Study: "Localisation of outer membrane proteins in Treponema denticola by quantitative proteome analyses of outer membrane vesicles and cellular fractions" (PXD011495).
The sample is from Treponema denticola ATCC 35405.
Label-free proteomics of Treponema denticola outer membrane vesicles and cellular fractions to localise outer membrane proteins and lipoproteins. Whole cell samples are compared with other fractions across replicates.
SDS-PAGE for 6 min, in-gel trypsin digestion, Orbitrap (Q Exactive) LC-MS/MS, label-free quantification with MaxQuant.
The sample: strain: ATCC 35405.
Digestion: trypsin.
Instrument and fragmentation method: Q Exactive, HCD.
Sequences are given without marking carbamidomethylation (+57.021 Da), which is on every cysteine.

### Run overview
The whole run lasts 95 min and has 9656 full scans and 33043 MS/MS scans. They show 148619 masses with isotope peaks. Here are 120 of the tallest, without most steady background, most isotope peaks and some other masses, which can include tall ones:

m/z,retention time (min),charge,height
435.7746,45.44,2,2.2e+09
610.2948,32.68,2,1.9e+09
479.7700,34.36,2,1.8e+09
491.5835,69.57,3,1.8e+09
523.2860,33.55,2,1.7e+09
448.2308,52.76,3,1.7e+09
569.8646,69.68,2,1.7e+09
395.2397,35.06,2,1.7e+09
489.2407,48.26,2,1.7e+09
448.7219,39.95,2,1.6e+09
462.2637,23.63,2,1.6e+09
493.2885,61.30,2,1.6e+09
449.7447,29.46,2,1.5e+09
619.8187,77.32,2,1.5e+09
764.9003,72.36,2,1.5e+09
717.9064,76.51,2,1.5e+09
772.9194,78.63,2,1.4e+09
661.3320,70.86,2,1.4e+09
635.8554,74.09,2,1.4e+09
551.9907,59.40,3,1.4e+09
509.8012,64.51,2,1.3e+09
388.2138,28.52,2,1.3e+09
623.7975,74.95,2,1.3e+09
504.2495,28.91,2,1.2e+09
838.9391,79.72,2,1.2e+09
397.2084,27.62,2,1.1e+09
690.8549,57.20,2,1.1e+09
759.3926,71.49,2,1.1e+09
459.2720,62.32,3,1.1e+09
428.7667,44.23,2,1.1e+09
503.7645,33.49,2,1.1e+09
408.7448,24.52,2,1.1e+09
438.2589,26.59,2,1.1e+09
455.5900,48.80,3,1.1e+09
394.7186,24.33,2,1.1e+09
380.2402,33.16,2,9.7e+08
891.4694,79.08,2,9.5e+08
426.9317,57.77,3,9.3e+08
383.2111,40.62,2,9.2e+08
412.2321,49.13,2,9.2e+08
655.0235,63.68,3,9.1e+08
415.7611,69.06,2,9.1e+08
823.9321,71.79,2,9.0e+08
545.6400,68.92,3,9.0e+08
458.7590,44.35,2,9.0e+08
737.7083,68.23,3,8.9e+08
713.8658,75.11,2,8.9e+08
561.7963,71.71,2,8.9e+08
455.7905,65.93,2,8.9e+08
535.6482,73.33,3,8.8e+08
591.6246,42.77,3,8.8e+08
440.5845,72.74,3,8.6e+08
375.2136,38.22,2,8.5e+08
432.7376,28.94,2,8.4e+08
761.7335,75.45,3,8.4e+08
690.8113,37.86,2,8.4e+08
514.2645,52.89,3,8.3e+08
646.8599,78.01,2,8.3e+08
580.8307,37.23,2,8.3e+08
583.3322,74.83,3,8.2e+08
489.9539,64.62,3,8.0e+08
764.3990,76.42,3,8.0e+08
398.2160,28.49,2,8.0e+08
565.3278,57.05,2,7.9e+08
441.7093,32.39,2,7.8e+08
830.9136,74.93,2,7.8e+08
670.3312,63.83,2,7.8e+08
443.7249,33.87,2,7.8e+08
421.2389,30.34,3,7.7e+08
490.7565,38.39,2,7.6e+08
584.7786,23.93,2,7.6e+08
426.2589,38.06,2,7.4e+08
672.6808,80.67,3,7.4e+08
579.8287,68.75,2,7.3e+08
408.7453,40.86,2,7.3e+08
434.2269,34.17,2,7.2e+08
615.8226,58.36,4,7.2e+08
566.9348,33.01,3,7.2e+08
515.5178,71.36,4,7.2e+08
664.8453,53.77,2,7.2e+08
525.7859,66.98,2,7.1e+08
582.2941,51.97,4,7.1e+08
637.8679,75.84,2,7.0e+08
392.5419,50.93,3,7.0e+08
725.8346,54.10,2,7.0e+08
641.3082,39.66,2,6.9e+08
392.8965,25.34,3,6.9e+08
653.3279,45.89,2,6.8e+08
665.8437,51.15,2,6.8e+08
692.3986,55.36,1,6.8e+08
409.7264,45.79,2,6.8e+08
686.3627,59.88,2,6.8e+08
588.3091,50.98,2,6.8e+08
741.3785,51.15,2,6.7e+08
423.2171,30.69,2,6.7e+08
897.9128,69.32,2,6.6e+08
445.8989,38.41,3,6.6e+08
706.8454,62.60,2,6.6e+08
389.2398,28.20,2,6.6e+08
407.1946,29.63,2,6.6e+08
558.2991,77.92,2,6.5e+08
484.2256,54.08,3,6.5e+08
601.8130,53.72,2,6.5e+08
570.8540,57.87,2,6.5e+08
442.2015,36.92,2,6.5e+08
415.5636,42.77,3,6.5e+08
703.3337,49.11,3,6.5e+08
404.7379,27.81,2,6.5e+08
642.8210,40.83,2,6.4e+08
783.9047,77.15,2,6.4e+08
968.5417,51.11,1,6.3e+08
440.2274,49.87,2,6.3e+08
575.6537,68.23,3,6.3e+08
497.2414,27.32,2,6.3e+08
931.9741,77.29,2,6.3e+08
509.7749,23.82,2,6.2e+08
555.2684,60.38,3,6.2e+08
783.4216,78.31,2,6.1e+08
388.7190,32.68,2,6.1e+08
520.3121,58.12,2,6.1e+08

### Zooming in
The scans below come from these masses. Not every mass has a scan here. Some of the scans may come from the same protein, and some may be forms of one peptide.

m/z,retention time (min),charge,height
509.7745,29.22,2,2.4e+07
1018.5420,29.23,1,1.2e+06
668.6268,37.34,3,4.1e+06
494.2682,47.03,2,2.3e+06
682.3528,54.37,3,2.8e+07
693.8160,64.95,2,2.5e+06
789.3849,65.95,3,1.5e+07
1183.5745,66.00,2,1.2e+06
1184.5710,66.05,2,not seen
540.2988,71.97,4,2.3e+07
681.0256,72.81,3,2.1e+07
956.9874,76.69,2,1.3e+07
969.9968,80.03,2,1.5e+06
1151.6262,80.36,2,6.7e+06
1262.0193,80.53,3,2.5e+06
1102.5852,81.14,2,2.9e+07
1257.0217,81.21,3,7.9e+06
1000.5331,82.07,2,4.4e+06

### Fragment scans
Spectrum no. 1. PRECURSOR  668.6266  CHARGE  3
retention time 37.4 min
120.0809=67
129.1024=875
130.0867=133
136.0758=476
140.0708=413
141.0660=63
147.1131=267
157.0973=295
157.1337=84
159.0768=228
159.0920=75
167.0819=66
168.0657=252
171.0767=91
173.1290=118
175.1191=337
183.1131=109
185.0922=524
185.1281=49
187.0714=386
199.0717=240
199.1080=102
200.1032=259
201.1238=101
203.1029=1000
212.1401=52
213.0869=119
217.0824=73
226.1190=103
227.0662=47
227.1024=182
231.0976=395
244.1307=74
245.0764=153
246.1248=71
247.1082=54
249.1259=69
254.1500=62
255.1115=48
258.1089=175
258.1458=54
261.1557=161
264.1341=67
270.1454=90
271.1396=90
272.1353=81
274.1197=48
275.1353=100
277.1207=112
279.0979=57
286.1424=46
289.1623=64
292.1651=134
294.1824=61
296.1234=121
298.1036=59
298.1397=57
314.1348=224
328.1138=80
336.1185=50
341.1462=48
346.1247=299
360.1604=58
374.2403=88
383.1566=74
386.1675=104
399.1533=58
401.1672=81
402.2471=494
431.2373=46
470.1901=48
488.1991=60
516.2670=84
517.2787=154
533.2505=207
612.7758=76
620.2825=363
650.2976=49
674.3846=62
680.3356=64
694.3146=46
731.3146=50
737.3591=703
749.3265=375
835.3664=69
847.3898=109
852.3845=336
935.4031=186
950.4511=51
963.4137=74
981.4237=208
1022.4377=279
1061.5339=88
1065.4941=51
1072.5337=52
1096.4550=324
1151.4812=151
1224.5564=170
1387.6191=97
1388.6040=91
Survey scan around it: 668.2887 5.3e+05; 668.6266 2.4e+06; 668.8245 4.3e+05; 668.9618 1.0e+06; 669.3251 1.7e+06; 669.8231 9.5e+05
Possible peptides:
1. TEDAAQYKDEDGYDLNR isolated at M+1, 99%
Protein: Lipoprotein, putative (TDE_1356, Q73N00)
Assigned peaks:
ion	m/z
y_1+ +R	175.1191
y_2+ +N	289.1623
y_3+ +L	402.2471
y_4+ +D	517.2787
y_5+ +Y	680.3356
y_6+ +G	737.3591
y_7+ +D	852.3845
y_8+ +E	981.4237
y_9+ +D	1096.4550
y_10+ +K	1224.5564
y_10++	612.7758
y_11+ +Y	1387.6191
y_11++	694.3146
b_2+ +TE	231.0976
b_3+ +D	346.1247
b_5+ +AA	488.1991
b_9+	1022.4377
b_10+ +E	1151.4812
y_2-NH3+	272.1353
y_7-NH3+	835.3664
y_8-H2O+	963.4137
y_12-H2O++	749.3265
b_2-H2O+	213.0869
b_3-H2O+	328.1138
b_4-H2O+	399.1533
b_5-H2O+	470.1901
a_2+	203.1029
int. DA-CO	159.0768
int. DA	187.0714
int. AQ	200.1032
int. ED-CO	217.0824
int. ED-H2O	227.0662
int. KD	244.1307
int. ED	245.0764
int. DAA	258.1089
int. AAQ	271.1396
int. YD	279.0979
int. YK	292.1651
int. DGY	336.1185
int. DAAQ	386.1675
immonium Y	136.0758

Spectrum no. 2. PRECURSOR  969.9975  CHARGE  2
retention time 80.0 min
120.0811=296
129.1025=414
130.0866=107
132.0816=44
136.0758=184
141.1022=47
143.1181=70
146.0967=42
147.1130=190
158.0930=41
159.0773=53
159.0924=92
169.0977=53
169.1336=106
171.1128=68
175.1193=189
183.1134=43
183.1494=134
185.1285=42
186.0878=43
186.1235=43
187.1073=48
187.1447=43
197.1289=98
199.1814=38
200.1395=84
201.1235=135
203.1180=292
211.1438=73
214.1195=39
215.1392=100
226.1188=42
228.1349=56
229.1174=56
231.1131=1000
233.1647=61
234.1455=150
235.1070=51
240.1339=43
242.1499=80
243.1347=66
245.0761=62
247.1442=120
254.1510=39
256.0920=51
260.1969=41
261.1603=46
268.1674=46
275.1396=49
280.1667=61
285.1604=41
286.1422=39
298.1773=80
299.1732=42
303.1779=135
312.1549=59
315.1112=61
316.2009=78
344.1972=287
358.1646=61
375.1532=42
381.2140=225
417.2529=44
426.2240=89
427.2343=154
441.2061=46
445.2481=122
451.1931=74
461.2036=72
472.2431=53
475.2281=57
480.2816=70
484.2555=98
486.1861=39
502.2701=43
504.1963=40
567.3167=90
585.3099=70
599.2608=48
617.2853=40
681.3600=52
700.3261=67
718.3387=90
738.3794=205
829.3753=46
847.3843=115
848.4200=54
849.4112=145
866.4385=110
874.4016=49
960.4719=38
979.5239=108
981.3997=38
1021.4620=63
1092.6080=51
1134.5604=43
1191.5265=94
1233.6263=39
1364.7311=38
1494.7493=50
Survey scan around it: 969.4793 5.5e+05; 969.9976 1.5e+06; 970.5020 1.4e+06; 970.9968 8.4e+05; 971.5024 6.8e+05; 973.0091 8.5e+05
Possible peptides:
1. [Delta:H(2)C(2)]-FGLTGTDELIQGNSVFSK, 85%
Protein: Lipoprotein, putative (TDE_1356, Q73N00)
Assigned peaks:
ion	m/z
y_1+ +K	147.1130
y_2+ +S	234.1455
y_3+ +F	381.2140
y_4+ +V	480.2816
y_5+ +S	567.3167
y_6+ +N	681.3600
y_7+ +G	738.3794
y_8+ +Q	866.4385
y_9+ +I	979.5239
y_10+ +L	1092.6080
y_14+	1494.7493
b_2+ +[Delta:H(2)C(2)]-FG	231.1131
b_3+ +L	344.1972
b_4+ +T	445.2481
b_5+ +G	502.2701
b_7+ +TD	718.3387
b_8+ +E	847.3843
b_9+ +L	960.4719
y_1-H2O+	129.1025
y_1-NH3+	130.0866
y_8-H2O+	848.4200
y_8-NH3+	849.4112
b_4-H2O+	427.2343
b_5-H2O+	484.2555
b_6-H2O+	585.3099
b_7-H2O+	700.3261
b_8-H2O+	829.3753
a_1+	146.0967
a_2+	203.1180
a_3+	316.2009
a_4+	417.2529
int. GL-CO	143.1181
int. QG-CO	158.0930
int. TG	159.0773
int. SV-H2O	169.0977
int. GL	171.1128
int. QG	186.0878
int. SV	187.1073
int. LT-CO	187.1447
int. LT-H2O	197.1289
int. LT	215.1392
int. FS	235.1070
int. IQ	242.1499
int. EL	243.1347
int. DE	245.0761
int. VF	247.1442
int. IQG	299.1732
int. DEL	358.1646
int. TGTD	375.1532
immonium F	120.0811

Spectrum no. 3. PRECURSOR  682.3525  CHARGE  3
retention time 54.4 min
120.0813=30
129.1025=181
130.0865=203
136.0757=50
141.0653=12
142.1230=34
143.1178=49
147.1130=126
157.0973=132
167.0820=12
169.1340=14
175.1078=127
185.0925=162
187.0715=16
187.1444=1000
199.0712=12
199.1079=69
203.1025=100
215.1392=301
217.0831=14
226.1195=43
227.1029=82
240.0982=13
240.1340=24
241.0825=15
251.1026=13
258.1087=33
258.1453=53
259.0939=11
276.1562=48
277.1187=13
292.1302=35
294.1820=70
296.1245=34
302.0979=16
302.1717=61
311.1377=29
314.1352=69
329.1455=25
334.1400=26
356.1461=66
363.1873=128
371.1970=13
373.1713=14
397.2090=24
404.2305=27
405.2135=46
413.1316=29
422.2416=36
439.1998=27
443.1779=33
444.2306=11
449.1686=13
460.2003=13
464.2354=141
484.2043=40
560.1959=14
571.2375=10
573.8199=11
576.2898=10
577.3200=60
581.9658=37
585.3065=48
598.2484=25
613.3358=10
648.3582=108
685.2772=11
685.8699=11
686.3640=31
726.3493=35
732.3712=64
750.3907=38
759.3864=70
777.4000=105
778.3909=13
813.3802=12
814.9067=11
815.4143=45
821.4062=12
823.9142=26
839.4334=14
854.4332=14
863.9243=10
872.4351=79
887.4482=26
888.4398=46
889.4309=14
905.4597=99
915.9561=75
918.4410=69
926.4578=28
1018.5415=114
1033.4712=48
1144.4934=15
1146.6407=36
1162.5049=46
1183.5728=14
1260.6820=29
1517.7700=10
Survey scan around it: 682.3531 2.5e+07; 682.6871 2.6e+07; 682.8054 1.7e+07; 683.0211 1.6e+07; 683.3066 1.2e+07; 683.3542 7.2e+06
Possible peptides:
1. TLSPEEQNKIQEALTSEK, 99%
Protein: Lipoprotein, putative (TDE_1356, Q73N00)
Assigned peaks:
ion	m/z
y_1+ +K	147.1130
y_2+ +E	276.1562
y_3+ +S	363.1873
y_4+ +T	464.2354
y_5+ +L	577.3200
y_6+ +A	648.3582
y_7+ +E	777.4000
y_8+ +Q	905.4597
y_9+ +I	1018.5415
y_10+ +K	1146.6407
y_10++	573.8199
y_11+ +N	1260.6820
y_13+ +EQ	1517.7700
y_13++	759.3864
y_14++ +E	823.9142
y_15++ +P	872.4351
y_15+++	581.9658
y_16++ +S	915.9561
b_2+ +TL	215.1392
b_3+ +S	302.1717
y_1-H2O+	129.1025
y_1-NH3+	130.0865
y_2-H2O+	258.1453
y_8-H2O+	887.4482
y_8-NH3+	888.4398
y_8-H2O++	444.2306
y_12-H2O++	685.8699
y_12-NH3++	686.3640
y_13-H2O++	750.3907
y_14-H2O++	814.9067
y_15-NH3++	863.9243
b_13-NH3++	726.3493
a_2+	187.1444
int. SP-CO	157.0973
int. SP-H2O	167.0820
int. SP	185.0925
int. SE-H2O	199.0712
int. PE-CO	199.1079
int. SE	217.0831
int. PE	227.1029
int. EQ-H2O	240.0982
int. EE-H2O	241.0825
int. EQ	258.1087
int. EE	259.0939
int. SPE-H2O	296.1245
int. QEA-H2O	311.1377
int. SPE	314.1352
int. QEA	329.1455
int. PEE	356.1461
int. SPEE	443.1779
int. PEEQ	484.2043
int. PEEQN	598.2484
Apparently also in the isolation window: TTEDGEFYQFK/2 at m/z 682.80, with b_2+ 203.1025, y_2+ 294.1820, y_3+ 422.2416, y_4+ 585.3065, y_5+ 732.3712, y_7+ 918.4410, y_9+ 1162.5049

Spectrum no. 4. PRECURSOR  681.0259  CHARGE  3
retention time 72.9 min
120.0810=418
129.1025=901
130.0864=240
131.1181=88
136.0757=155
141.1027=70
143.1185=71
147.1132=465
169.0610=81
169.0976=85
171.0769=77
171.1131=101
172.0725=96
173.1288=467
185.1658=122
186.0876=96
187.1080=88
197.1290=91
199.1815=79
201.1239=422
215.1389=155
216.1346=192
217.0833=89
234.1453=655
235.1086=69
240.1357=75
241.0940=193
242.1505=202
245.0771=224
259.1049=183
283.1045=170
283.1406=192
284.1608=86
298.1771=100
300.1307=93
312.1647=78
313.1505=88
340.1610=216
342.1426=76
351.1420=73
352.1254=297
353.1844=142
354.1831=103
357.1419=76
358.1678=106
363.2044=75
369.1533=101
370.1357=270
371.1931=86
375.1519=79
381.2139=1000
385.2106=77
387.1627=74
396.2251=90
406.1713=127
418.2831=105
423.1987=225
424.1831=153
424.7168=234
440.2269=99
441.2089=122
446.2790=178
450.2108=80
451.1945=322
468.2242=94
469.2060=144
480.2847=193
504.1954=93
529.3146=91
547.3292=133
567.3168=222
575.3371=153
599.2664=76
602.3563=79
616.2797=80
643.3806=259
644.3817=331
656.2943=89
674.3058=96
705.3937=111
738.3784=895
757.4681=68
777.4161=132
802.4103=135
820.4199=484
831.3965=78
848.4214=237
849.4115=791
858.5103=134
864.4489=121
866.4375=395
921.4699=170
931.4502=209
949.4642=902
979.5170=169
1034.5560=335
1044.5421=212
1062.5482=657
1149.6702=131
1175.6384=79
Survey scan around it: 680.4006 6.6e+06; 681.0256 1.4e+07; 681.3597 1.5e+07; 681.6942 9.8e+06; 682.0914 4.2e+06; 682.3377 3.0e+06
Against scan 2, the neutral mass is about 102.08 Da heavier. Recurring here: that scan's y_1+, y_2+, y_3+, y_4+, y_5+, y_7+, y_8+ and y_9+. Moved by the same mass: that scan's b_3+ to 446.2790 (b_4+ here), b_4+ to 547.3292 (b_5+ here), b_7+ to 820.4199 (b_8+ here), b_8+ to 949.4642 (b_9+ here), b_9+ to 1062.5482 (b_10+ here).
Possible peptides:
1. KFGLTGTDELIQGNSVFSK, 99%
Protein: Lipoprotein, putative (TDE_1356, Q73N00)
Assigned peaks:
ion	m/z
y_1+ +K	147.1132
y_2+ +S	234.1453
y_3+ +F	381.2139
y_4+ +V	480.2847
y_5+ +S	567.3168
y_5++	284.1608
y_7+ +GN	738.3784
y_8+ +Q	866.4375
y_9+ +I	979.5170
b_4+	446.2790
b_5+ +T	547.3292
b_7+ +GT	705.3937
b_8+ +D	820.4199
b_9+ +E	949.4642
b_10+ +L	1062.5482
b_11+ +I	1175.6384
y_1-H2O+	129.1025
y_1-NH3+	130.0864
y_2-H2O+	216.1346
y_3-H2O+	363.2044
y_8-H2O+	848.4214
y_8-NH3+	849.4115
y_8-H2O++	424.7168
b_5-H2O+	529.3146
b_8-H2O+	802.4103
b_9-H2O+	931.4502
b_10-H2O+	1044.5421
a_4+	418.2831
a_9+	921.4699
a_10+	1034.5560
int. GL-CO	143.1185
int. SV-H2O	169.0976
int. GL	171.1131
int. GN	172.0725
int. QG	186.0876
int. SV	187.1080
int. LT-H2O	197.1290
int. LT	215.1389
int. TD	217.0833
int. FS	235.1086
int. GNS-H2O	241.0940
int. IQ	242.1505
int. DE	245.0771
int. GNS	259.1049
int. QGN	300.1307
int. TGTD	375.1519
int. QGNS	387.1627
immonium F	120.0810

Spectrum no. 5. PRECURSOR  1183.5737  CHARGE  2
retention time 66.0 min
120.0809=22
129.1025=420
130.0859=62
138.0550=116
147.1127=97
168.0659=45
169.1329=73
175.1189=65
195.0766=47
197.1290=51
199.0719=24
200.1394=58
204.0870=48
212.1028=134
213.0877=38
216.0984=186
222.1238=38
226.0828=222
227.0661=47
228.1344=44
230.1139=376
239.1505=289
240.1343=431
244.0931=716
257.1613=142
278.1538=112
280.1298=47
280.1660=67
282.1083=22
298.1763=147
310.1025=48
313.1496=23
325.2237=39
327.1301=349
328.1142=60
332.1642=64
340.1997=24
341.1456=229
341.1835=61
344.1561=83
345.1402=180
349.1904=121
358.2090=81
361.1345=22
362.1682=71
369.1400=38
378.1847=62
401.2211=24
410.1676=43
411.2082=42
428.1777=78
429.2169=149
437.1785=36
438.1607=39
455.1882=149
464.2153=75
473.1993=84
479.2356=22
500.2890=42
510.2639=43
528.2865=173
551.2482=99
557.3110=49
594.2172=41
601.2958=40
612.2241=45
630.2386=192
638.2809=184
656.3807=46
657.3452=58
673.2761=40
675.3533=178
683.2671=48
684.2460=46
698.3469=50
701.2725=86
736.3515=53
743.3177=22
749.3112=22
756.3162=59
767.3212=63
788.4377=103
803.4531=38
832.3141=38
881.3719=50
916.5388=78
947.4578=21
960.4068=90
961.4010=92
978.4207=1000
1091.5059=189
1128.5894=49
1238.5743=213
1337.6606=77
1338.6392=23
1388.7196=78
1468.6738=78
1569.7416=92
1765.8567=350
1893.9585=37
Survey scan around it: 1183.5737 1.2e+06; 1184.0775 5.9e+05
Possible peptides:
1. NETQKPVTMVFLPNESSDAMK, 99%
Protein: Lipoprotein, putative (TDE_1356, Q73N00)
Assigned peaks:
ion	m/z
y_1+ +K	147.1127
y_2+ +M	278.1538
y_3+ +A	349.1904
y_4+ +D	464.2153
y_5+ +S	551.2482
y_6+ +S	638.2809
y_7+ +E	767.3212
y_8+ +N	881.3719
y_9+ +P	978.4207
y_10+ +L	1091.5059
y_11+ +F	1238.5743
y_12+ +V	1337.6606
y_13+ +M	1468.6738
y_14+ +T	1569.7416
y_16+ +PV	1765.8567
y_17+ +K	1893.9585
b_2+ +NE	244.0931
b_3+ +T	345.1402
b_4+ +Q	473.1993
b_5+ +K	601.2958
b_6+ +P	698.3469
b_10+	1128.5894
b_12+ +FL	1388.7196
y_1-H2O+	129.1025
y_1-NH3+	130.0859
y_3-NH3+	332.1642
y_7-H2O+	749.3112
y_9-H2O+	960.4068
y_9-NH3+	961.4010
b_2-H2O+	226.0828
b_2-NH3+	227.0661
b_3-H2O+	327.1301
b_3-NH3+	328.1142
b_4-H2O+	455.1882
a_2+	216.0984
int. PV-CO	169.1329
int. PV	197.1290
int. PN	212.1028
int. TQ	230.1139
int. QK	257.1613
int. PVT-H2O	280.1660
int. PVT	298.1763
int. KPV	325.2237
int. TQK-H2O	340.1997
int. PNE	341.1456
int. TQK	358.2090
int. SSDA	361.1345
int. MVF	378.1847
int. PNES	428.1777
int. PVTM	429.2169
int. TMVF	479.2356
int. PVTMV	528.2865
int. PNESSD	630.2386
int. PVTMVF	675.3533
immonium F	120.0809

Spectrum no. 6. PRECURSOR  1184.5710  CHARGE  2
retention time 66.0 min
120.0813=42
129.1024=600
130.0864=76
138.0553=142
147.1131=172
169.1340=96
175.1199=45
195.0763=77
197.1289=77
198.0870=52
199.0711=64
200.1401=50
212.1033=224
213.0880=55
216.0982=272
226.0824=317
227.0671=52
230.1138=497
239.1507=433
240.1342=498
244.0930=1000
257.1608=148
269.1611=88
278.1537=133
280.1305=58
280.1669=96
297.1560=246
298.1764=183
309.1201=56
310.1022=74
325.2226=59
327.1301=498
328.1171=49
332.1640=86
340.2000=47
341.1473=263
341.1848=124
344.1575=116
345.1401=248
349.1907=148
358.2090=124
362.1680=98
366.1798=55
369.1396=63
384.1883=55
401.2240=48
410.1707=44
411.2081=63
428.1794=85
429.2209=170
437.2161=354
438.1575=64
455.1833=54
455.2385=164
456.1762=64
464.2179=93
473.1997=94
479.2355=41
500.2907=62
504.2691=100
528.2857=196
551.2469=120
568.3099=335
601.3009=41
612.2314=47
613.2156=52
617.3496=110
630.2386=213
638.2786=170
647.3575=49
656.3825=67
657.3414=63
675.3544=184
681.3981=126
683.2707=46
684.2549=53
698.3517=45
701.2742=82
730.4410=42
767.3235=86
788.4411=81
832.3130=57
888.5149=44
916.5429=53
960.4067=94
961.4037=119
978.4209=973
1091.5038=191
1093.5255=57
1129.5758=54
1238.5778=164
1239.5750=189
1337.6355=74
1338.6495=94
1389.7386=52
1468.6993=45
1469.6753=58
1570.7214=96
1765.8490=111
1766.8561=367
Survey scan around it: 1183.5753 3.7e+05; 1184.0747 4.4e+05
Possible peptides:
1. NETQKPVTMVFLPNESSDAMK isolated at M+2, 90%
Protein: Lipoprotein, putative (TDE_1356, Q73N00)
Assigned peaks:
ion	m/z
y_1+ +K	147.1131
y_2+ +M	278.1537
y_3+ +A	349.1907
y_4+ +D	464.2179
y_5+ +S	551.2469
y_6+ +S	638.2786
y_7+ +E	767.3235
y_9+ +PN	978.4209
y_10+ +L	1091.5038
y_11+ +F	1238.5778
y_12+ +V	1337.6355
y_16+	1765.8490
b_2+ +NE	244.0930
b_3+ +T	345.1401
b_4+ +Q	473.1997
b_5+ +K	601.3009
b_6+ +P	698.3517
y_1-H2O+	129.1024
y_1-NH3+	130.0864
y_3-NH3+	332.1640
y_9-H2O+	960.4067
y_9-NH3+	961.4037
b_2-H2O+	226.0824
b_2-NH3+	227.0671
b_3-H2O+	327.1301
b_3-NH3+	328.1171
b_4-H2O+	455.1833
b_4-NH3+	456.1762
a_2+	216.0982
int. PVT-H2O	280.1669
int. PVT	298.1764
int. KPV	325.2226
int. TQK-H2O	340.2000
int. PNE	341.1473
int. TQK	358.2090
int. PNES	428.1794
int. TMVF	479.2355
int. PVTMV	528.2857
int. PNESSD	630.2386
int. PVTMVF	675.3544
immonium F	120.0813
y_11+ iso1	1239.5750
y_12+ iso1	1338.6495
y_16+ iso1	1766.8561

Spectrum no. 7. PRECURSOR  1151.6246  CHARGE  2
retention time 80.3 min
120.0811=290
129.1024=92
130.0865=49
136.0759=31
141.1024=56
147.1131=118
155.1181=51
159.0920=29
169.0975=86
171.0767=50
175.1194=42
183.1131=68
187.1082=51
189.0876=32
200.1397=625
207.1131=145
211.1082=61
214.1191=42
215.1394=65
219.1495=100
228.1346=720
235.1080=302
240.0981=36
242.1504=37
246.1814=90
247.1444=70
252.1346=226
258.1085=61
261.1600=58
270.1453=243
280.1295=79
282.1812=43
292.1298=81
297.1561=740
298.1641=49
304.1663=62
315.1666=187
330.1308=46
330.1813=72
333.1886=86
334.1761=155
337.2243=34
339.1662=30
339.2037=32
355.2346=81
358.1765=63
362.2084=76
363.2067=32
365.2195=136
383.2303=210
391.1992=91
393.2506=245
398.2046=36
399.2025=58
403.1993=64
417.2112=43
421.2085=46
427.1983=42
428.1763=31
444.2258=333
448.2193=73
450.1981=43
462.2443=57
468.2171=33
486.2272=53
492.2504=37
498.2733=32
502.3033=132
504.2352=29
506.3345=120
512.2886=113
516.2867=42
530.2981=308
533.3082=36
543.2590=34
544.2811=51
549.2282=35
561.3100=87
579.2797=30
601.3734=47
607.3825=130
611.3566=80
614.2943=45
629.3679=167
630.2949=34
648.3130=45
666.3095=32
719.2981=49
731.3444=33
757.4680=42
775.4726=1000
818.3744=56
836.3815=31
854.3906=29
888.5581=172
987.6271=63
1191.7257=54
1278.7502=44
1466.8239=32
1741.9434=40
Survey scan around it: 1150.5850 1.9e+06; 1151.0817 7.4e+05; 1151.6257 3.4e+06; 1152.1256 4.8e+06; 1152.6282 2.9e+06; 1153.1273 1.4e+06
Possible peptides:
1. NISFVSTSSTSGFVIPATLFVK, 99%
Protein: Lipoprotein, putative (TDE_1356, Q73N00)
Assigned peaks:
ion	m/z
y_1+ +K	147.1131
y_2+ +V	246.1814
y_3+ +F	393.2506
y_4+ +L	506.3345
y_5+ +T	607.3825
y_7+ +PA	775.4726
y_8+ +I	888.5581
y_9+ +V	987.6271
y_11+ +GF	1191.7257
y_12+ +S	1278.7502
y_14+ +ST	1466.8239
y_17+ +STS	1741.9434
b_2+ +NI	228.1346
b_3+ +S	315.1666
b_5+ +FV	561.3100
y_1-H2O+	129.1024
y_1-NH3+	130.0865
y_7-H2O+	757.4680
b_2-NH3+	211.1082
b_3-H2O+	297.1561
b_4-H2O+	444.2258
b_5-NH3+	544.2811
a_2+	200.1397
a_5+	533.3082
int. PA-CO	141.1024
int. PA	169.0975
int. ST-H2O	171.0767
int. VS	187.1082
int. ST	189.0876
int. SF-CO	207.1131
int. TL	215.1394
int. FV-CO	219.1495
int. SF	235.1080
int. FV	247.1444
int. PAT-H2O	252.1346
int. LF	261.1600
int. PAT	270.1453
int. IPA	282.1812
int. SGF	292.1298
int. GFV	304.1663
int. SFV	334.1761
int. TLF	362.2084
int. IPAT	383.2303
int. SGFV	391.1992
int. SFVS	421.2085
int. PATLF	530.2981
int. PATLFV	629.3679
immonium F	120.0811

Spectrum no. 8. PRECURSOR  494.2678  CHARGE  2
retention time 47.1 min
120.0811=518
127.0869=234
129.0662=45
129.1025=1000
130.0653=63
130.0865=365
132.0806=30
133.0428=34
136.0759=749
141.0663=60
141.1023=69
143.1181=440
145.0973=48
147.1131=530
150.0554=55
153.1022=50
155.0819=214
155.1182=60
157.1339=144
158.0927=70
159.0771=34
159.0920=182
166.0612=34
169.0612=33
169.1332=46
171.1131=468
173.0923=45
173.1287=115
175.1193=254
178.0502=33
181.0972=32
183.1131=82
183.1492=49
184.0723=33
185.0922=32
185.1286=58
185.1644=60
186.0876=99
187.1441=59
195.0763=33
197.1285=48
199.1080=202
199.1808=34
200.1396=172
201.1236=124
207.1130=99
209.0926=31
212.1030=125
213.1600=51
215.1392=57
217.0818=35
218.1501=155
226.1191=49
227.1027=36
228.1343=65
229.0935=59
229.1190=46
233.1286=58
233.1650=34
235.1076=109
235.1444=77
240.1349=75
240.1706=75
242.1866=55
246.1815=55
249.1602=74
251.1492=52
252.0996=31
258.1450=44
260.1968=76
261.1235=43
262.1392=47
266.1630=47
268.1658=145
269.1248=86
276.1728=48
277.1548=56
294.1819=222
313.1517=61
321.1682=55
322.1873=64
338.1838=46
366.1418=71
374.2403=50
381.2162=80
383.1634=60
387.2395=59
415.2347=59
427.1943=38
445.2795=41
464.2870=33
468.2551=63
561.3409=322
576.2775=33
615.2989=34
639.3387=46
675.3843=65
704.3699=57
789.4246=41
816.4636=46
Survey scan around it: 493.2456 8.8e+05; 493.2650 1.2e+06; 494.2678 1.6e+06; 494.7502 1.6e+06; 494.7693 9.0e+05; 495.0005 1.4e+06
Possible peptides:
1. [Delta:H(2)C(2)]-TANNPGIFK, 90%
Protein: Lipoprotein, putative (TDE_1356, Q73N00)
Assigned peaks:
ion	m/z
y_1+ +K	147.1131
y_2+ +F	294.1819
y_4+ +GI	464.2870
y_5+ +P	561.3409
y_6+ +N	675.3843
y_7+ +N	789.4246
b_2+ +[Delta:H(2)C(2)]-TA	199.1080
b_3+ +N	313.1517
b_4+ +N	427.1943
y_1-H2O+	129.1025
y_1-NH3+	130.0865
y_2-H2O+	276.1728
y_2-NH3+	277.1548
b_2-H2O+	181.0972
a_2+	171.1131
int. PGI	268.1658
int. NPG	269.1248
int. PGIF	415.2347
immonium F	120.0811

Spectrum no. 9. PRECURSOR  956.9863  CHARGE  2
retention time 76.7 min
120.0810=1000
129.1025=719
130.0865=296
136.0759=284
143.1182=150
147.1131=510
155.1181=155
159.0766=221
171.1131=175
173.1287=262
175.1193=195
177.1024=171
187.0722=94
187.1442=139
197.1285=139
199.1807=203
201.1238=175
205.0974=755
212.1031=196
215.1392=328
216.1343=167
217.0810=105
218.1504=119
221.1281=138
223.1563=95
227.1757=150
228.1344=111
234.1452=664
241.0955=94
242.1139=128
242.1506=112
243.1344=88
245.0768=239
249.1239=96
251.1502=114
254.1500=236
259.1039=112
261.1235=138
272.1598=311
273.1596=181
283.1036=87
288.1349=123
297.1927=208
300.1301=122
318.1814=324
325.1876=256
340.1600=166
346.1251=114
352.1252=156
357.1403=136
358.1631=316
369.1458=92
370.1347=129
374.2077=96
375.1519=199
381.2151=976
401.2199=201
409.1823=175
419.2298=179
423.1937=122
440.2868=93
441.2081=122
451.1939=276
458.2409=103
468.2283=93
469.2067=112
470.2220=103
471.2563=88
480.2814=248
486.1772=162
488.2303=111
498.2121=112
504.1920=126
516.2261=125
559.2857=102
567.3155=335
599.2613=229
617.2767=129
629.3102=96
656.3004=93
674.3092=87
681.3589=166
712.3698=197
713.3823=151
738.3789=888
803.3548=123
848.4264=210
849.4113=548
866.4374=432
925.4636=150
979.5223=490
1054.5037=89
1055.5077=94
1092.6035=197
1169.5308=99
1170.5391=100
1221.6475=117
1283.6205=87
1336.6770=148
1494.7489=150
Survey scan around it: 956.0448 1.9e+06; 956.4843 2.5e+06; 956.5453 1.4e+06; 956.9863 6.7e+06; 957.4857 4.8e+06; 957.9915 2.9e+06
Relative to scan 2, the neutral mass is about 26.02 Da lighter. The peaks in common include that scan's y_4+, y_5+, y_6+, y_7+, y_8+, y_9+, y_10+ and y_14+. Moved by the same mass: scan 2's b_2+ to 205.0974, b_3+ to 318.1814, b_4+ to 419.2298.
Possible peptides:
1. FGLTGTDELIQGNSVFSK, 99%
Protein: Lipoprotein, putative (TDE_1356, Q73N00)
Assigned peaks:
ion	m/z
y_1+ +K	147.1131
y_2+ +S	234.1452
y_3+ +F	381.2151
y_4+ +V	480.2814
y_5+ +S	567.3155
y_6+ +N	681.3589
y_7+ +G	738.3789
y_8+ +Q	866.4374
y_9+ +I	979.5223
y_10+ +L	1092.6035
y_11+ +E	1221.6475
y_12+ +D	1336.6770
y_14+ +GT	1494.7489
b_2+ +FG	205.0974
b_3+ +L	318.1814
b_4+ +T	419.2298
y_1-H2O+	129.1025
y_1-NH3+	130.0865
y_2-H2O+	216.1343
y_8-H2O+	848.4264
y_8-NH3+	849.4113
b_4-H2O+	401.2199
b_5-H2O+	458.2409
b_6-H2O+	559.2857
b_7-H2O+	674.3092
b_8-H2O+	803.3548
a_2+	177.1024
int. GL-CO	143.1182
int. TG	159.0766
int. GL	171.1131
int. LT-CO	187.1442
int. LT-H2O	197.1285
int. LI-CO	199.1807
int. LT	215.1392
int. TD	217.0810
int. LI	227.1757
int. GNS-H2O	241.0955
int. IQ	242.1506
int. EL	243.1344
int. DE	245.0768
int. GLT-H2O	254.1500
int. GNS	259.1039
int. GLT	272.1598
int. QGN	300.1301
int. TDE	346.1251
int. DEL	358.1631
int. TGTD	375.1519
immonium F	120.0810

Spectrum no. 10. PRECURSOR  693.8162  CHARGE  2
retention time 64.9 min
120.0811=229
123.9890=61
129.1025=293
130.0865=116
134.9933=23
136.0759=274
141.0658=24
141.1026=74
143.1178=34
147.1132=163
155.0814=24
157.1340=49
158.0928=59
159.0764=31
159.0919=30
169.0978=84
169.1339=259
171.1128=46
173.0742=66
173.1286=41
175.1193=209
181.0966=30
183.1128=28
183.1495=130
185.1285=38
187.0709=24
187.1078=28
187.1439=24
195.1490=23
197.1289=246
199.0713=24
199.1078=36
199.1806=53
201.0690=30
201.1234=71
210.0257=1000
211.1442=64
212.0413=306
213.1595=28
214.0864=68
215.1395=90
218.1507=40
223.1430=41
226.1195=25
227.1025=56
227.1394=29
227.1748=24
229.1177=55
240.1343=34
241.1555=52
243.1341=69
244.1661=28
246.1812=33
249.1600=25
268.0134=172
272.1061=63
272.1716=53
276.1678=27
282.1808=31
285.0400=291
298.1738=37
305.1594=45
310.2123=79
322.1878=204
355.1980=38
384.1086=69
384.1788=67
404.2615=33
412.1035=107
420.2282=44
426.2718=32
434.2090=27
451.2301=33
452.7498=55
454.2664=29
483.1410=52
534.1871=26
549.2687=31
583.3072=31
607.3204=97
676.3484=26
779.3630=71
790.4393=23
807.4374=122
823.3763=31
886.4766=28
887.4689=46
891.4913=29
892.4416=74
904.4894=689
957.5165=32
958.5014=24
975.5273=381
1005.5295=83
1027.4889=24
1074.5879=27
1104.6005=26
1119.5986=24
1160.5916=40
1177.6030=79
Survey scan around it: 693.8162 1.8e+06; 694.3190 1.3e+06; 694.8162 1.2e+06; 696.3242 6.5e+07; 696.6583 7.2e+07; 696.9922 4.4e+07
Possible peptides: no reliable match

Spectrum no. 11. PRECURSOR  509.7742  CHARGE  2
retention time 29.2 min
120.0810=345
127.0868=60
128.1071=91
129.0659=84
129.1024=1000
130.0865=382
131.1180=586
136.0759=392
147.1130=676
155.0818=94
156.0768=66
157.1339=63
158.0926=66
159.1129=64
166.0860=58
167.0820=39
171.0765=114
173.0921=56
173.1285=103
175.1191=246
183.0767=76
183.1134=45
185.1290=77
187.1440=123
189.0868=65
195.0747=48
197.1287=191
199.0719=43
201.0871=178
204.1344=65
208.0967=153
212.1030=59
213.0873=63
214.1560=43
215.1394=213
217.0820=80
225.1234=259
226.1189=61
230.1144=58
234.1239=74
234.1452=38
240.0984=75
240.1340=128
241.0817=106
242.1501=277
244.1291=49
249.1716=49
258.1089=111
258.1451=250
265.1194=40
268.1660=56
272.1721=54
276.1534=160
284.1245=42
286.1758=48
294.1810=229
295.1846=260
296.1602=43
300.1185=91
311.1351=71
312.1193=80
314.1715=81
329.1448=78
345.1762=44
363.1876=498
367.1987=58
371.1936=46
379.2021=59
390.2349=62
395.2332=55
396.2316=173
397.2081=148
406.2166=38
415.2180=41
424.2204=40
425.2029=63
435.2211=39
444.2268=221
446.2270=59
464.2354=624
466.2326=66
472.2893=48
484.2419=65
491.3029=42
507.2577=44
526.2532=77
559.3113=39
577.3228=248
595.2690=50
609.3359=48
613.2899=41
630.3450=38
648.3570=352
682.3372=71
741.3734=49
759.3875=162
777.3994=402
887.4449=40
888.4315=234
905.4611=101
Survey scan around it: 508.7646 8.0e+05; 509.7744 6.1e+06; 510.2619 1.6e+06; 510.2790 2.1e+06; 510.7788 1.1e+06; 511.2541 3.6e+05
Against scan 3, the neutral mass is about 1026.50 Da lighter. The peaks in common include that scan's y_1+, y_2+, y_3+, y_4+, y_5+, y_6+, y_7+ and y_8+.
Possible peptides:
1. IQEALTSEK, 99%
Protein: Lipoprotein, putative (TDE_1356, Q73N00)
Assigned peaks:
ion	m/z
y_1+ +K	147.1130
y_2+ +E	276.1534
y_3+ +S	363.1876
y_4+ +T	464.2354
y_5+ +L	577.3228
y_6+ +A	648.3570
y_7+ +E	777.3994
y_8+ +Q	905.4611
b_2+ +IQ	242.1501
b_3+ +E	371.1936
y_1-H2O+	129.1024
y_1-NH3+	130.0865
y_2-H2O+	258.1451
y_3-H2O+	345.1762
y_4-H2O+	446.2270
y_5-H2O+	559.3113
y_6-H2O+	630.3450
y_7-H2O+	759.3875
y_8-H2O+	887.4449
y_8-NH3+	888.4315
y_8-H2O++	444.2268
b_2-NH3+	225.1234
b_4-H2O+	424.2204
b_4-NH3+	425.2029
a_2+	214.1560
int. ALT-H2O	268.1660
int. ALT	286.1758
int. EAL-H2O	296.1602
int. QEA-H2O	311.1351
int. EAL	314.1715
int. QEA	329.1448
int. EALT	415.2180

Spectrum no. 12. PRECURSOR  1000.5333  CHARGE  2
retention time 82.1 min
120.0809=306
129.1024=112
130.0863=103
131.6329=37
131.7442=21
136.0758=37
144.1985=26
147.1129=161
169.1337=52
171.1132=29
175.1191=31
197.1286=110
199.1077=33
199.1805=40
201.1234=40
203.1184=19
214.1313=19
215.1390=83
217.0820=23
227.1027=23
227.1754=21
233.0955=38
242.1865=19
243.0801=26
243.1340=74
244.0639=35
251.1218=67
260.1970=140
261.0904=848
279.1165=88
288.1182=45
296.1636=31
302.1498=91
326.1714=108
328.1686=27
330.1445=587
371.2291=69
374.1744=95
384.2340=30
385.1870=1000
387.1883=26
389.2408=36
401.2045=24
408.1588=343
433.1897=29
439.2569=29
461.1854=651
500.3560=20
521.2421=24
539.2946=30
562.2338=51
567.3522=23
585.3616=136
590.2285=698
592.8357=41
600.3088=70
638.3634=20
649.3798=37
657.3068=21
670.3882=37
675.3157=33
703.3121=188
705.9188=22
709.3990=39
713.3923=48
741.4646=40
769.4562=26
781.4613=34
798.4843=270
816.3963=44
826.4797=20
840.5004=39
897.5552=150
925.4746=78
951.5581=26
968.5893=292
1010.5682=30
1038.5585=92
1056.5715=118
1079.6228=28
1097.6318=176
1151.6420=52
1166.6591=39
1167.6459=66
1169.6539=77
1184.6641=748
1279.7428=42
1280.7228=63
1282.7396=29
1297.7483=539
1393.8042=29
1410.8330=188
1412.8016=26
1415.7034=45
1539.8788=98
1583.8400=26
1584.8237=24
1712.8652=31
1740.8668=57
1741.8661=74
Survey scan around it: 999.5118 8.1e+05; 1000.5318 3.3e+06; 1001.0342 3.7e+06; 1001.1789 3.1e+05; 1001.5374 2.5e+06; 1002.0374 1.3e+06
Possible peptides:
1. [Gln->pyro-Glu]-QAFMEIISEAVGRPVEIK, 99%
Protein: Lipoprotein, putative (TDE_1356, Q73N00)
Assigned peaks:
ion	m/z
y_1+ +K	147.1129
y_2+ +I	260.1970
y_3+ +E	389.2408
y_5+ +PV	585.3616
y_6+ +R	741.4646
y_7+ +G	798.4843
y_8+ +V	897.5552
y_9+ +A	968.5893
y_10+ +E	1097.6318
y_11+ +S	1184.6641
y_11++	592.8357
y_12+ +I	1297.7483
y_12++	649.3798
y_13+ +I	1410.8330
y_13++	705.9188
y_14+ +E	1539.8788
b_3+ +[Gln->pyro-Glu]-QAF	330.1445
b_4+ +M	461.1854
b_5+ +E	590.2285
b_6+ +I	703.3121
b_7+ +I	816.3963
b_13+	1415.7034
b_16+ +PVE	1740.8668
y_1-H2O+	129.1024
y_1-NH3+	130.0863
y_2-H2O+	242.1865
y_3-H2O+	371.2291
y_5-H2O+	567.3522
y_7-NH3+	781.4613
y_9-NH3+	951.5581
y_10-H2O+	1079.6228
y_11-H2O+	1166.6591
y_11-NH3+	1167.6459
y_12-H2O+	1279.7428
y_12-NH3+	1280.7228
y_13-NH3+	1393.8042
a_3+	302.1498
a_4+	433.1897
a_5+	562.2338
a_6+	675.3157
a_16+	1712.8652
int. PV-CO	169.1337
int. AV	171.1132
int. PV	197.1286
int. II-CO	199.1805
int. IS	201.1234
int. GR	214.1313
int. EI-CO	215.1390
int. SE	217.0820
int. II	227.1754
int. ME-CO	233.0955
int. ME-H2O	243.0801
int. EI	243.1340
int. FM-CO	251.1218
int. ME	261.0904
int. FM	279.1165
int. SEA	288.1182
int. PVE	326.1714
int. MEI	374.1744
int. AVGR	384.2340
int. SEAV	387.1883
int. ISEA	401.2045
int. FME	408.1588
int. PVEI	439.2569
int. FMEI	521.2421
immonium F	120.0809
b_16+ iso1	1741.8661

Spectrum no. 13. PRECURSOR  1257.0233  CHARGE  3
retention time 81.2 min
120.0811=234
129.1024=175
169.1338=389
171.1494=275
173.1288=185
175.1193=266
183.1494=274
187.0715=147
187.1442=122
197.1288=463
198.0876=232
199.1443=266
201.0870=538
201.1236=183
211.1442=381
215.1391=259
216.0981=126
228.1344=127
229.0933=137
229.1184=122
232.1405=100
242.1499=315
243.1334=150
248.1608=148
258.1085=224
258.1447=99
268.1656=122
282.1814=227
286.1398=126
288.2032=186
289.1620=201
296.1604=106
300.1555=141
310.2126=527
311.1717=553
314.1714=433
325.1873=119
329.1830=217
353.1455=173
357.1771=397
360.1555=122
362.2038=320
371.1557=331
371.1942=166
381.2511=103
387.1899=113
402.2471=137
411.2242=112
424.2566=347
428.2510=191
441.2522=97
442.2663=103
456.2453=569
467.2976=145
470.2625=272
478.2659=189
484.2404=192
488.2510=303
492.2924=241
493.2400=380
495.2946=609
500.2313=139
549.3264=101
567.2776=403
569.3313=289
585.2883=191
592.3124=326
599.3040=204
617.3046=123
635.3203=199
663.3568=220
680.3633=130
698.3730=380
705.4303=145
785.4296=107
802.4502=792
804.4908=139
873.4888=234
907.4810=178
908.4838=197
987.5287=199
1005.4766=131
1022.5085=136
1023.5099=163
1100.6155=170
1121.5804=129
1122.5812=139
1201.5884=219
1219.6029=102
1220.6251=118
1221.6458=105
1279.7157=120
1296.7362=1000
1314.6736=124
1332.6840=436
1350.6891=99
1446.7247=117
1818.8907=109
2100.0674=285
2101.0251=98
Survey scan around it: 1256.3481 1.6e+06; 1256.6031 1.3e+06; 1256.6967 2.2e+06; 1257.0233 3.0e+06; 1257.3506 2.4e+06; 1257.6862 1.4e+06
Possible peptides:
1. VVEGAIEPFDKFPGSEITIIQSIPVLNAPIVMNTK isolated at M+2, 90%
Protein: Lipoprotein, putative (TDE_1356, Q73N00)
Assigned peaks:
ion	m/z
y_2+ +TK	248.1608
y_3+ +N	362.2038
y_4+ +M	493.2400
y_5+ +V	592.3124
y_7+ +PI	802.4502
y_8+ +A	873.4888
y_9+ +N	987.5287
y_10+ +L	1100.6155
y_12+ +PV	1296.7362
b_2+ +VV	199.1443
b_5+ +EGA	456.2453
b_6+ +I	569.3313
b_7+ +E	698.3730
b_12+	1332.6840
y_1-H2O+	129.1024
y_7-NH3+	785.4296
y_12-NH3+	1279.7157
b_7-H2O+	680.3633
b_12-H2O+	1314.6736
a_2+	171.1494
a_5+	428.2510
int. GAI	242.1499
int. EGA	258.1085
int. API	282.1814
int. VEG	286.1398
int. AIE-H2O	296.1604
int. IPV	310.2126
int. IQS-H2O	311.1717
int. AIE	314.1714
int. IQS	329.1830
int. VEGA	357.1771
int. PFD	360.1555
int. PGSE	371.1557
int. EGAI	371.1942
int. APIV	381.2511
int. GSEI	387.1899
int. AIEP	411.2242
int. PVLN	424.2566
int. PIVM	441.2522
int. IIQS	442.2663
int. PGSEI	484.2404
int. PFDK	488.2510
int. PVLNA	495.2946
int. PGSEIT	585.2883
int. PFDKF	635.3203
immonium F	120.0811

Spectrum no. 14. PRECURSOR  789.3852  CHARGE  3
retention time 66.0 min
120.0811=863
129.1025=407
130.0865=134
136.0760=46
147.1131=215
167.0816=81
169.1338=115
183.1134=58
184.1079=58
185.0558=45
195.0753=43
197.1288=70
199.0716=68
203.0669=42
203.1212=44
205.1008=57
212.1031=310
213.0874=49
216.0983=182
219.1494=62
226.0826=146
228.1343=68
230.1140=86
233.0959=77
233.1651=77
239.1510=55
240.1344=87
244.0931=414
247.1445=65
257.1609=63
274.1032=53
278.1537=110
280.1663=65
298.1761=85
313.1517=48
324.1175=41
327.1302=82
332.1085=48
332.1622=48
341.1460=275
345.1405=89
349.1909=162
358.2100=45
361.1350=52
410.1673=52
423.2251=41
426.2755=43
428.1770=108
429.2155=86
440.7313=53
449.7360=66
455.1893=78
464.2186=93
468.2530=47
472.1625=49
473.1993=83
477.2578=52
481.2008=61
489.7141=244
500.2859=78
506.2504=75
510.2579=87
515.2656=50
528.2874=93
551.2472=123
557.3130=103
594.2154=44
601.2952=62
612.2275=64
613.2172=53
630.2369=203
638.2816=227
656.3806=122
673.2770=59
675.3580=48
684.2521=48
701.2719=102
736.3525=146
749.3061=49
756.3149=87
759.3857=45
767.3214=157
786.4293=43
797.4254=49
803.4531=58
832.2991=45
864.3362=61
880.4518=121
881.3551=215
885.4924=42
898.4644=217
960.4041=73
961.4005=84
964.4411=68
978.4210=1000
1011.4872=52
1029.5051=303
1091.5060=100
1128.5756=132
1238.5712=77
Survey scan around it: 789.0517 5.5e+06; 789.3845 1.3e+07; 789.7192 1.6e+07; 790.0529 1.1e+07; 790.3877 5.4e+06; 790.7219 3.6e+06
The same neutral mass as scan 5, at another charge and at about the same time. The peaks in common include scan 5's y_3+, y_4+, y_5+, y_6+, y_7+, y_9+, y_10+ and y_11+.
Possible peptides:
1. NETQKPVTMVFLPNESSDAMK, 99%
Protein: Lipoprotein, putative (TDE_1356, Q73N00)
Assigned peaks:
ion	m/z
y_1+ +K	147.1131
y_2+ +M	278.1537
y_3+ +A	349.1909
y_4+ +D	464.2186
y_5+ +S	551.2472
y_6+ +S	638.2816
y_7+ +E	767.3214
y_9+ +PN	978.4210
y_9++	489.7141
y_10+ +L	1091.5060
y_11+ +F	1238.5712
b_2+ +NE	244.0931
b_3+ +T	345.1405
b_4+ +Q	473.1993
b_5+ +K	601.2952
b_8+ +PVT	898.4644
b_8++	449.7360
b_9+ +M	1029.5051
b_10+ +V	1128.5756
y_1-H2O+	129.1025
y_1-NH3+	130.0865
y_3-NH3+	332.1622
y_8-NH3+	864.3362
y_9-H2O+	960.4041
y_9-NH3+	961.4005
y_9-NH3++	481.2008
b_2-H2O+	226.0826
b_3-H2O+	327.1302
b_4-H2O+	455.1893
b_8-H2O+	880.4518
b_8-H2O++	440.7313
b_9-H2O++	506.2504
a_2+	216.0983
int. PV-CO	169.1338
int. PN-CO	184.1079
int. SD-H2O	185.0558
int. PV	197.1288
int. SD	203.0669
int. TM-CO	205.1008
int. PN	212.1031
int. VF-CO	219.1494
int. TQ	230.1140
int. TM	233.0959
int. VF	247.1445
int. QK	257.1609
int. SDA	274.1032
int. PVT-H2O	280.1663
int. PVT	298.1761
int. PNE	341.1460
int. TQK	358.2100
int. SSDA	361.1350
int. PNES	428.1770
int. PVTM	429.2155
int. PVTMV	528.2874
int. PNESSD	630.2369
int. PVTMVF	675.3580
immonium F	120.0811

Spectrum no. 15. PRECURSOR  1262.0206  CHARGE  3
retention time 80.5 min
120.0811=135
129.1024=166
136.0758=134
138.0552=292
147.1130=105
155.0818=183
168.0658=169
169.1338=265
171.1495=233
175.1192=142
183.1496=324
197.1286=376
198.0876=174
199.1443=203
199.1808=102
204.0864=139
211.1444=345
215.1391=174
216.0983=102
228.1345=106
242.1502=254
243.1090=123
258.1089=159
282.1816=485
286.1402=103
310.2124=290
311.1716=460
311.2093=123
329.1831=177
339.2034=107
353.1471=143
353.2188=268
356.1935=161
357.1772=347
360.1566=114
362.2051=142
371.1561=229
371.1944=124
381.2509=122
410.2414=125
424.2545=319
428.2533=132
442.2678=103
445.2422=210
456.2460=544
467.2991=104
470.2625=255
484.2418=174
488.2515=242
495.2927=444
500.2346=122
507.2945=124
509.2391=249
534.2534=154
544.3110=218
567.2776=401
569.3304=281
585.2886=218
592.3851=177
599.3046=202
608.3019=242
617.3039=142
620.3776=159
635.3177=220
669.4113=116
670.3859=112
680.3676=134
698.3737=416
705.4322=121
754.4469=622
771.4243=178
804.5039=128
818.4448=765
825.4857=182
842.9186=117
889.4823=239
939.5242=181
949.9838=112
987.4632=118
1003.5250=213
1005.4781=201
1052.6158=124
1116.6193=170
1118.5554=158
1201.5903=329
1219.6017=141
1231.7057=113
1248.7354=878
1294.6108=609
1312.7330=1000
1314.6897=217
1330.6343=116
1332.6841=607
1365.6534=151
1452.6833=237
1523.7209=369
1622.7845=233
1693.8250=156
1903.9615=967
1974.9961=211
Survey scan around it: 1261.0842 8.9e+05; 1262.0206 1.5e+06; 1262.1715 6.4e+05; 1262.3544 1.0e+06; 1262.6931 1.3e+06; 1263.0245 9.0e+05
Possible peptides:
1. VVEGAIEPFDKFPGSEITIIQSIPVLNAPIVM[Oxidation]NTK isolated at M+1, 90%
Protein: Lipoprotein, putative (TDE_1356, Q73N00)
Assigned peaks:
ion	m/z
y_1+ +K	147.1130
y_3+ +NT	362.2051
y_4+ +M[Oxidation]	509.2391
y_5+ +V	608.3019
y_7+ +PI	818.4448
y_8+ +A	889.4823
y_8++	445.2422
y_9+ +N	1003.5250
y_10+ +L	1116.6193
y_12+ +PV	1312.7330
b_2+ +VV	199.1443
b_5+ +EGA	456.2460
b_6+ +I	569.3304
b_7+ +E	698.3737
b_12+	1332.6841
y_1-H2O+	129.1024
y_5-CH4SO+	544.3110
y_7-CH4SO+	754.4469
y_8-CH4SO+	825.4857
y_9-CH4SO+	939.5242
y_10-CH4SO+	1052.6158
y_12-CH4SO+	1248.7354
b_7-H2O+	680.3676
b_16-H2O++	842.9186
b_18-H2O++	949.9838
a_2+	171.1495
a_5+	428.2533
int. GAI	242.1502
int. EGA	258.1089
int. API	282.1816
int. VEG	286.1402
int. IPV	310.2124
int. IQS-H2O	311.1716
int. IQS	329.1831
int. VEGA	357.1772
int. PFD	360.1566
int. PGSE	371.1561
int. EGAI	371.1944
int. APIV	381.2509
int. PVLN	424.2545
int. IIQS	442.2678
int. PGSEI	484.2418
int. PFDK	488.2515
int. PVLNA	495.2927
int. PGSEIT	585.2886
int. PFDKF	635.3177
immonium F	120.0811

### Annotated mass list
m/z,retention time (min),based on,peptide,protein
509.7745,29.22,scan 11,IQEALTSEK,"Lipoprotein, putative (Q73N00)"
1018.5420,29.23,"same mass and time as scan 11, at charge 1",IQEALTSEK,"Lipoprotein, putative (Q73N00)"
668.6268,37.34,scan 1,TEDAAQYKDEDGYDLNR isolated at M+1,"Lipoprotein, putative (Q73N00)"
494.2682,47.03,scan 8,[Delta:H(2)C(2)]-TANNPGIFK,"Lipoprotein, putative (Q73N00)"
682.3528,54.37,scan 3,TLSPEEQNKIQEALTSEK,"Lipoprotein, putative (Q73N00)"
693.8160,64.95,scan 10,unknown,-
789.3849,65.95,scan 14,NETQKPVTMVFLPNESSDAMK,"Lipoprotein, putative (Q73N00)"
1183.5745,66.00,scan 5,NETQKPVTMVFLPNESSDAMK,"Lipoprotein, putative (Q73N00)"
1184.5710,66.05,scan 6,NETQKPVTMVFLPNESSDAMK isolated at M+2,"Lipoprotein, putative (Q73N00)"
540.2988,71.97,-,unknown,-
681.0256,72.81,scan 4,KFGLTGTDELIQGNSVFSK,"Lipoprotein, putative (Q73N00)"
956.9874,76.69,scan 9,FGLTGTDELIQGNSVFSK,"Lipoprotein, putative (Q73N00)"
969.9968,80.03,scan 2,[Delta:H(2)C(2)]-FGLTGTDELIQGNSVFSK,"Lipoprotein, putative (Q73N00)"
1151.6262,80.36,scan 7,NISFVSTSSTSGFVIPATLFVK,"Lipoprotein, putative (Q73N00)"
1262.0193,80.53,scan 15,VVEGAIEPFDKFPGSEITIIQSIPVLNAPIVM[Oxidation]NTK isolated at M+1,"Lipoprotein, putative (Q73N00)"
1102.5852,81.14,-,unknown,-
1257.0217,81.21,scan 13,VVEGAIEPFDKFPGSEITIIQSIPVLNAPIVMNTK isolated at M+2,"Lipoprotein, putative (Q73N00)"
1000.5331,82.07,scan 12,[Gln->pyro-Glu]-QAFMEIISEAVGRPVEIK,"Lipoprotein, putative (Q73N00)"

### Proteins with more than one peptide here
- Scans 1, 2, 3, 4, 5, 6, 7, 8, 9, 11, 12, 13, 14 and 15: 10 peptides of Lipoprotein, putative (TDE_1356, Q73N00). These scans cover residues 21-41, 45-62, 125-141, 146-186 and 235-296 of its 331 residues.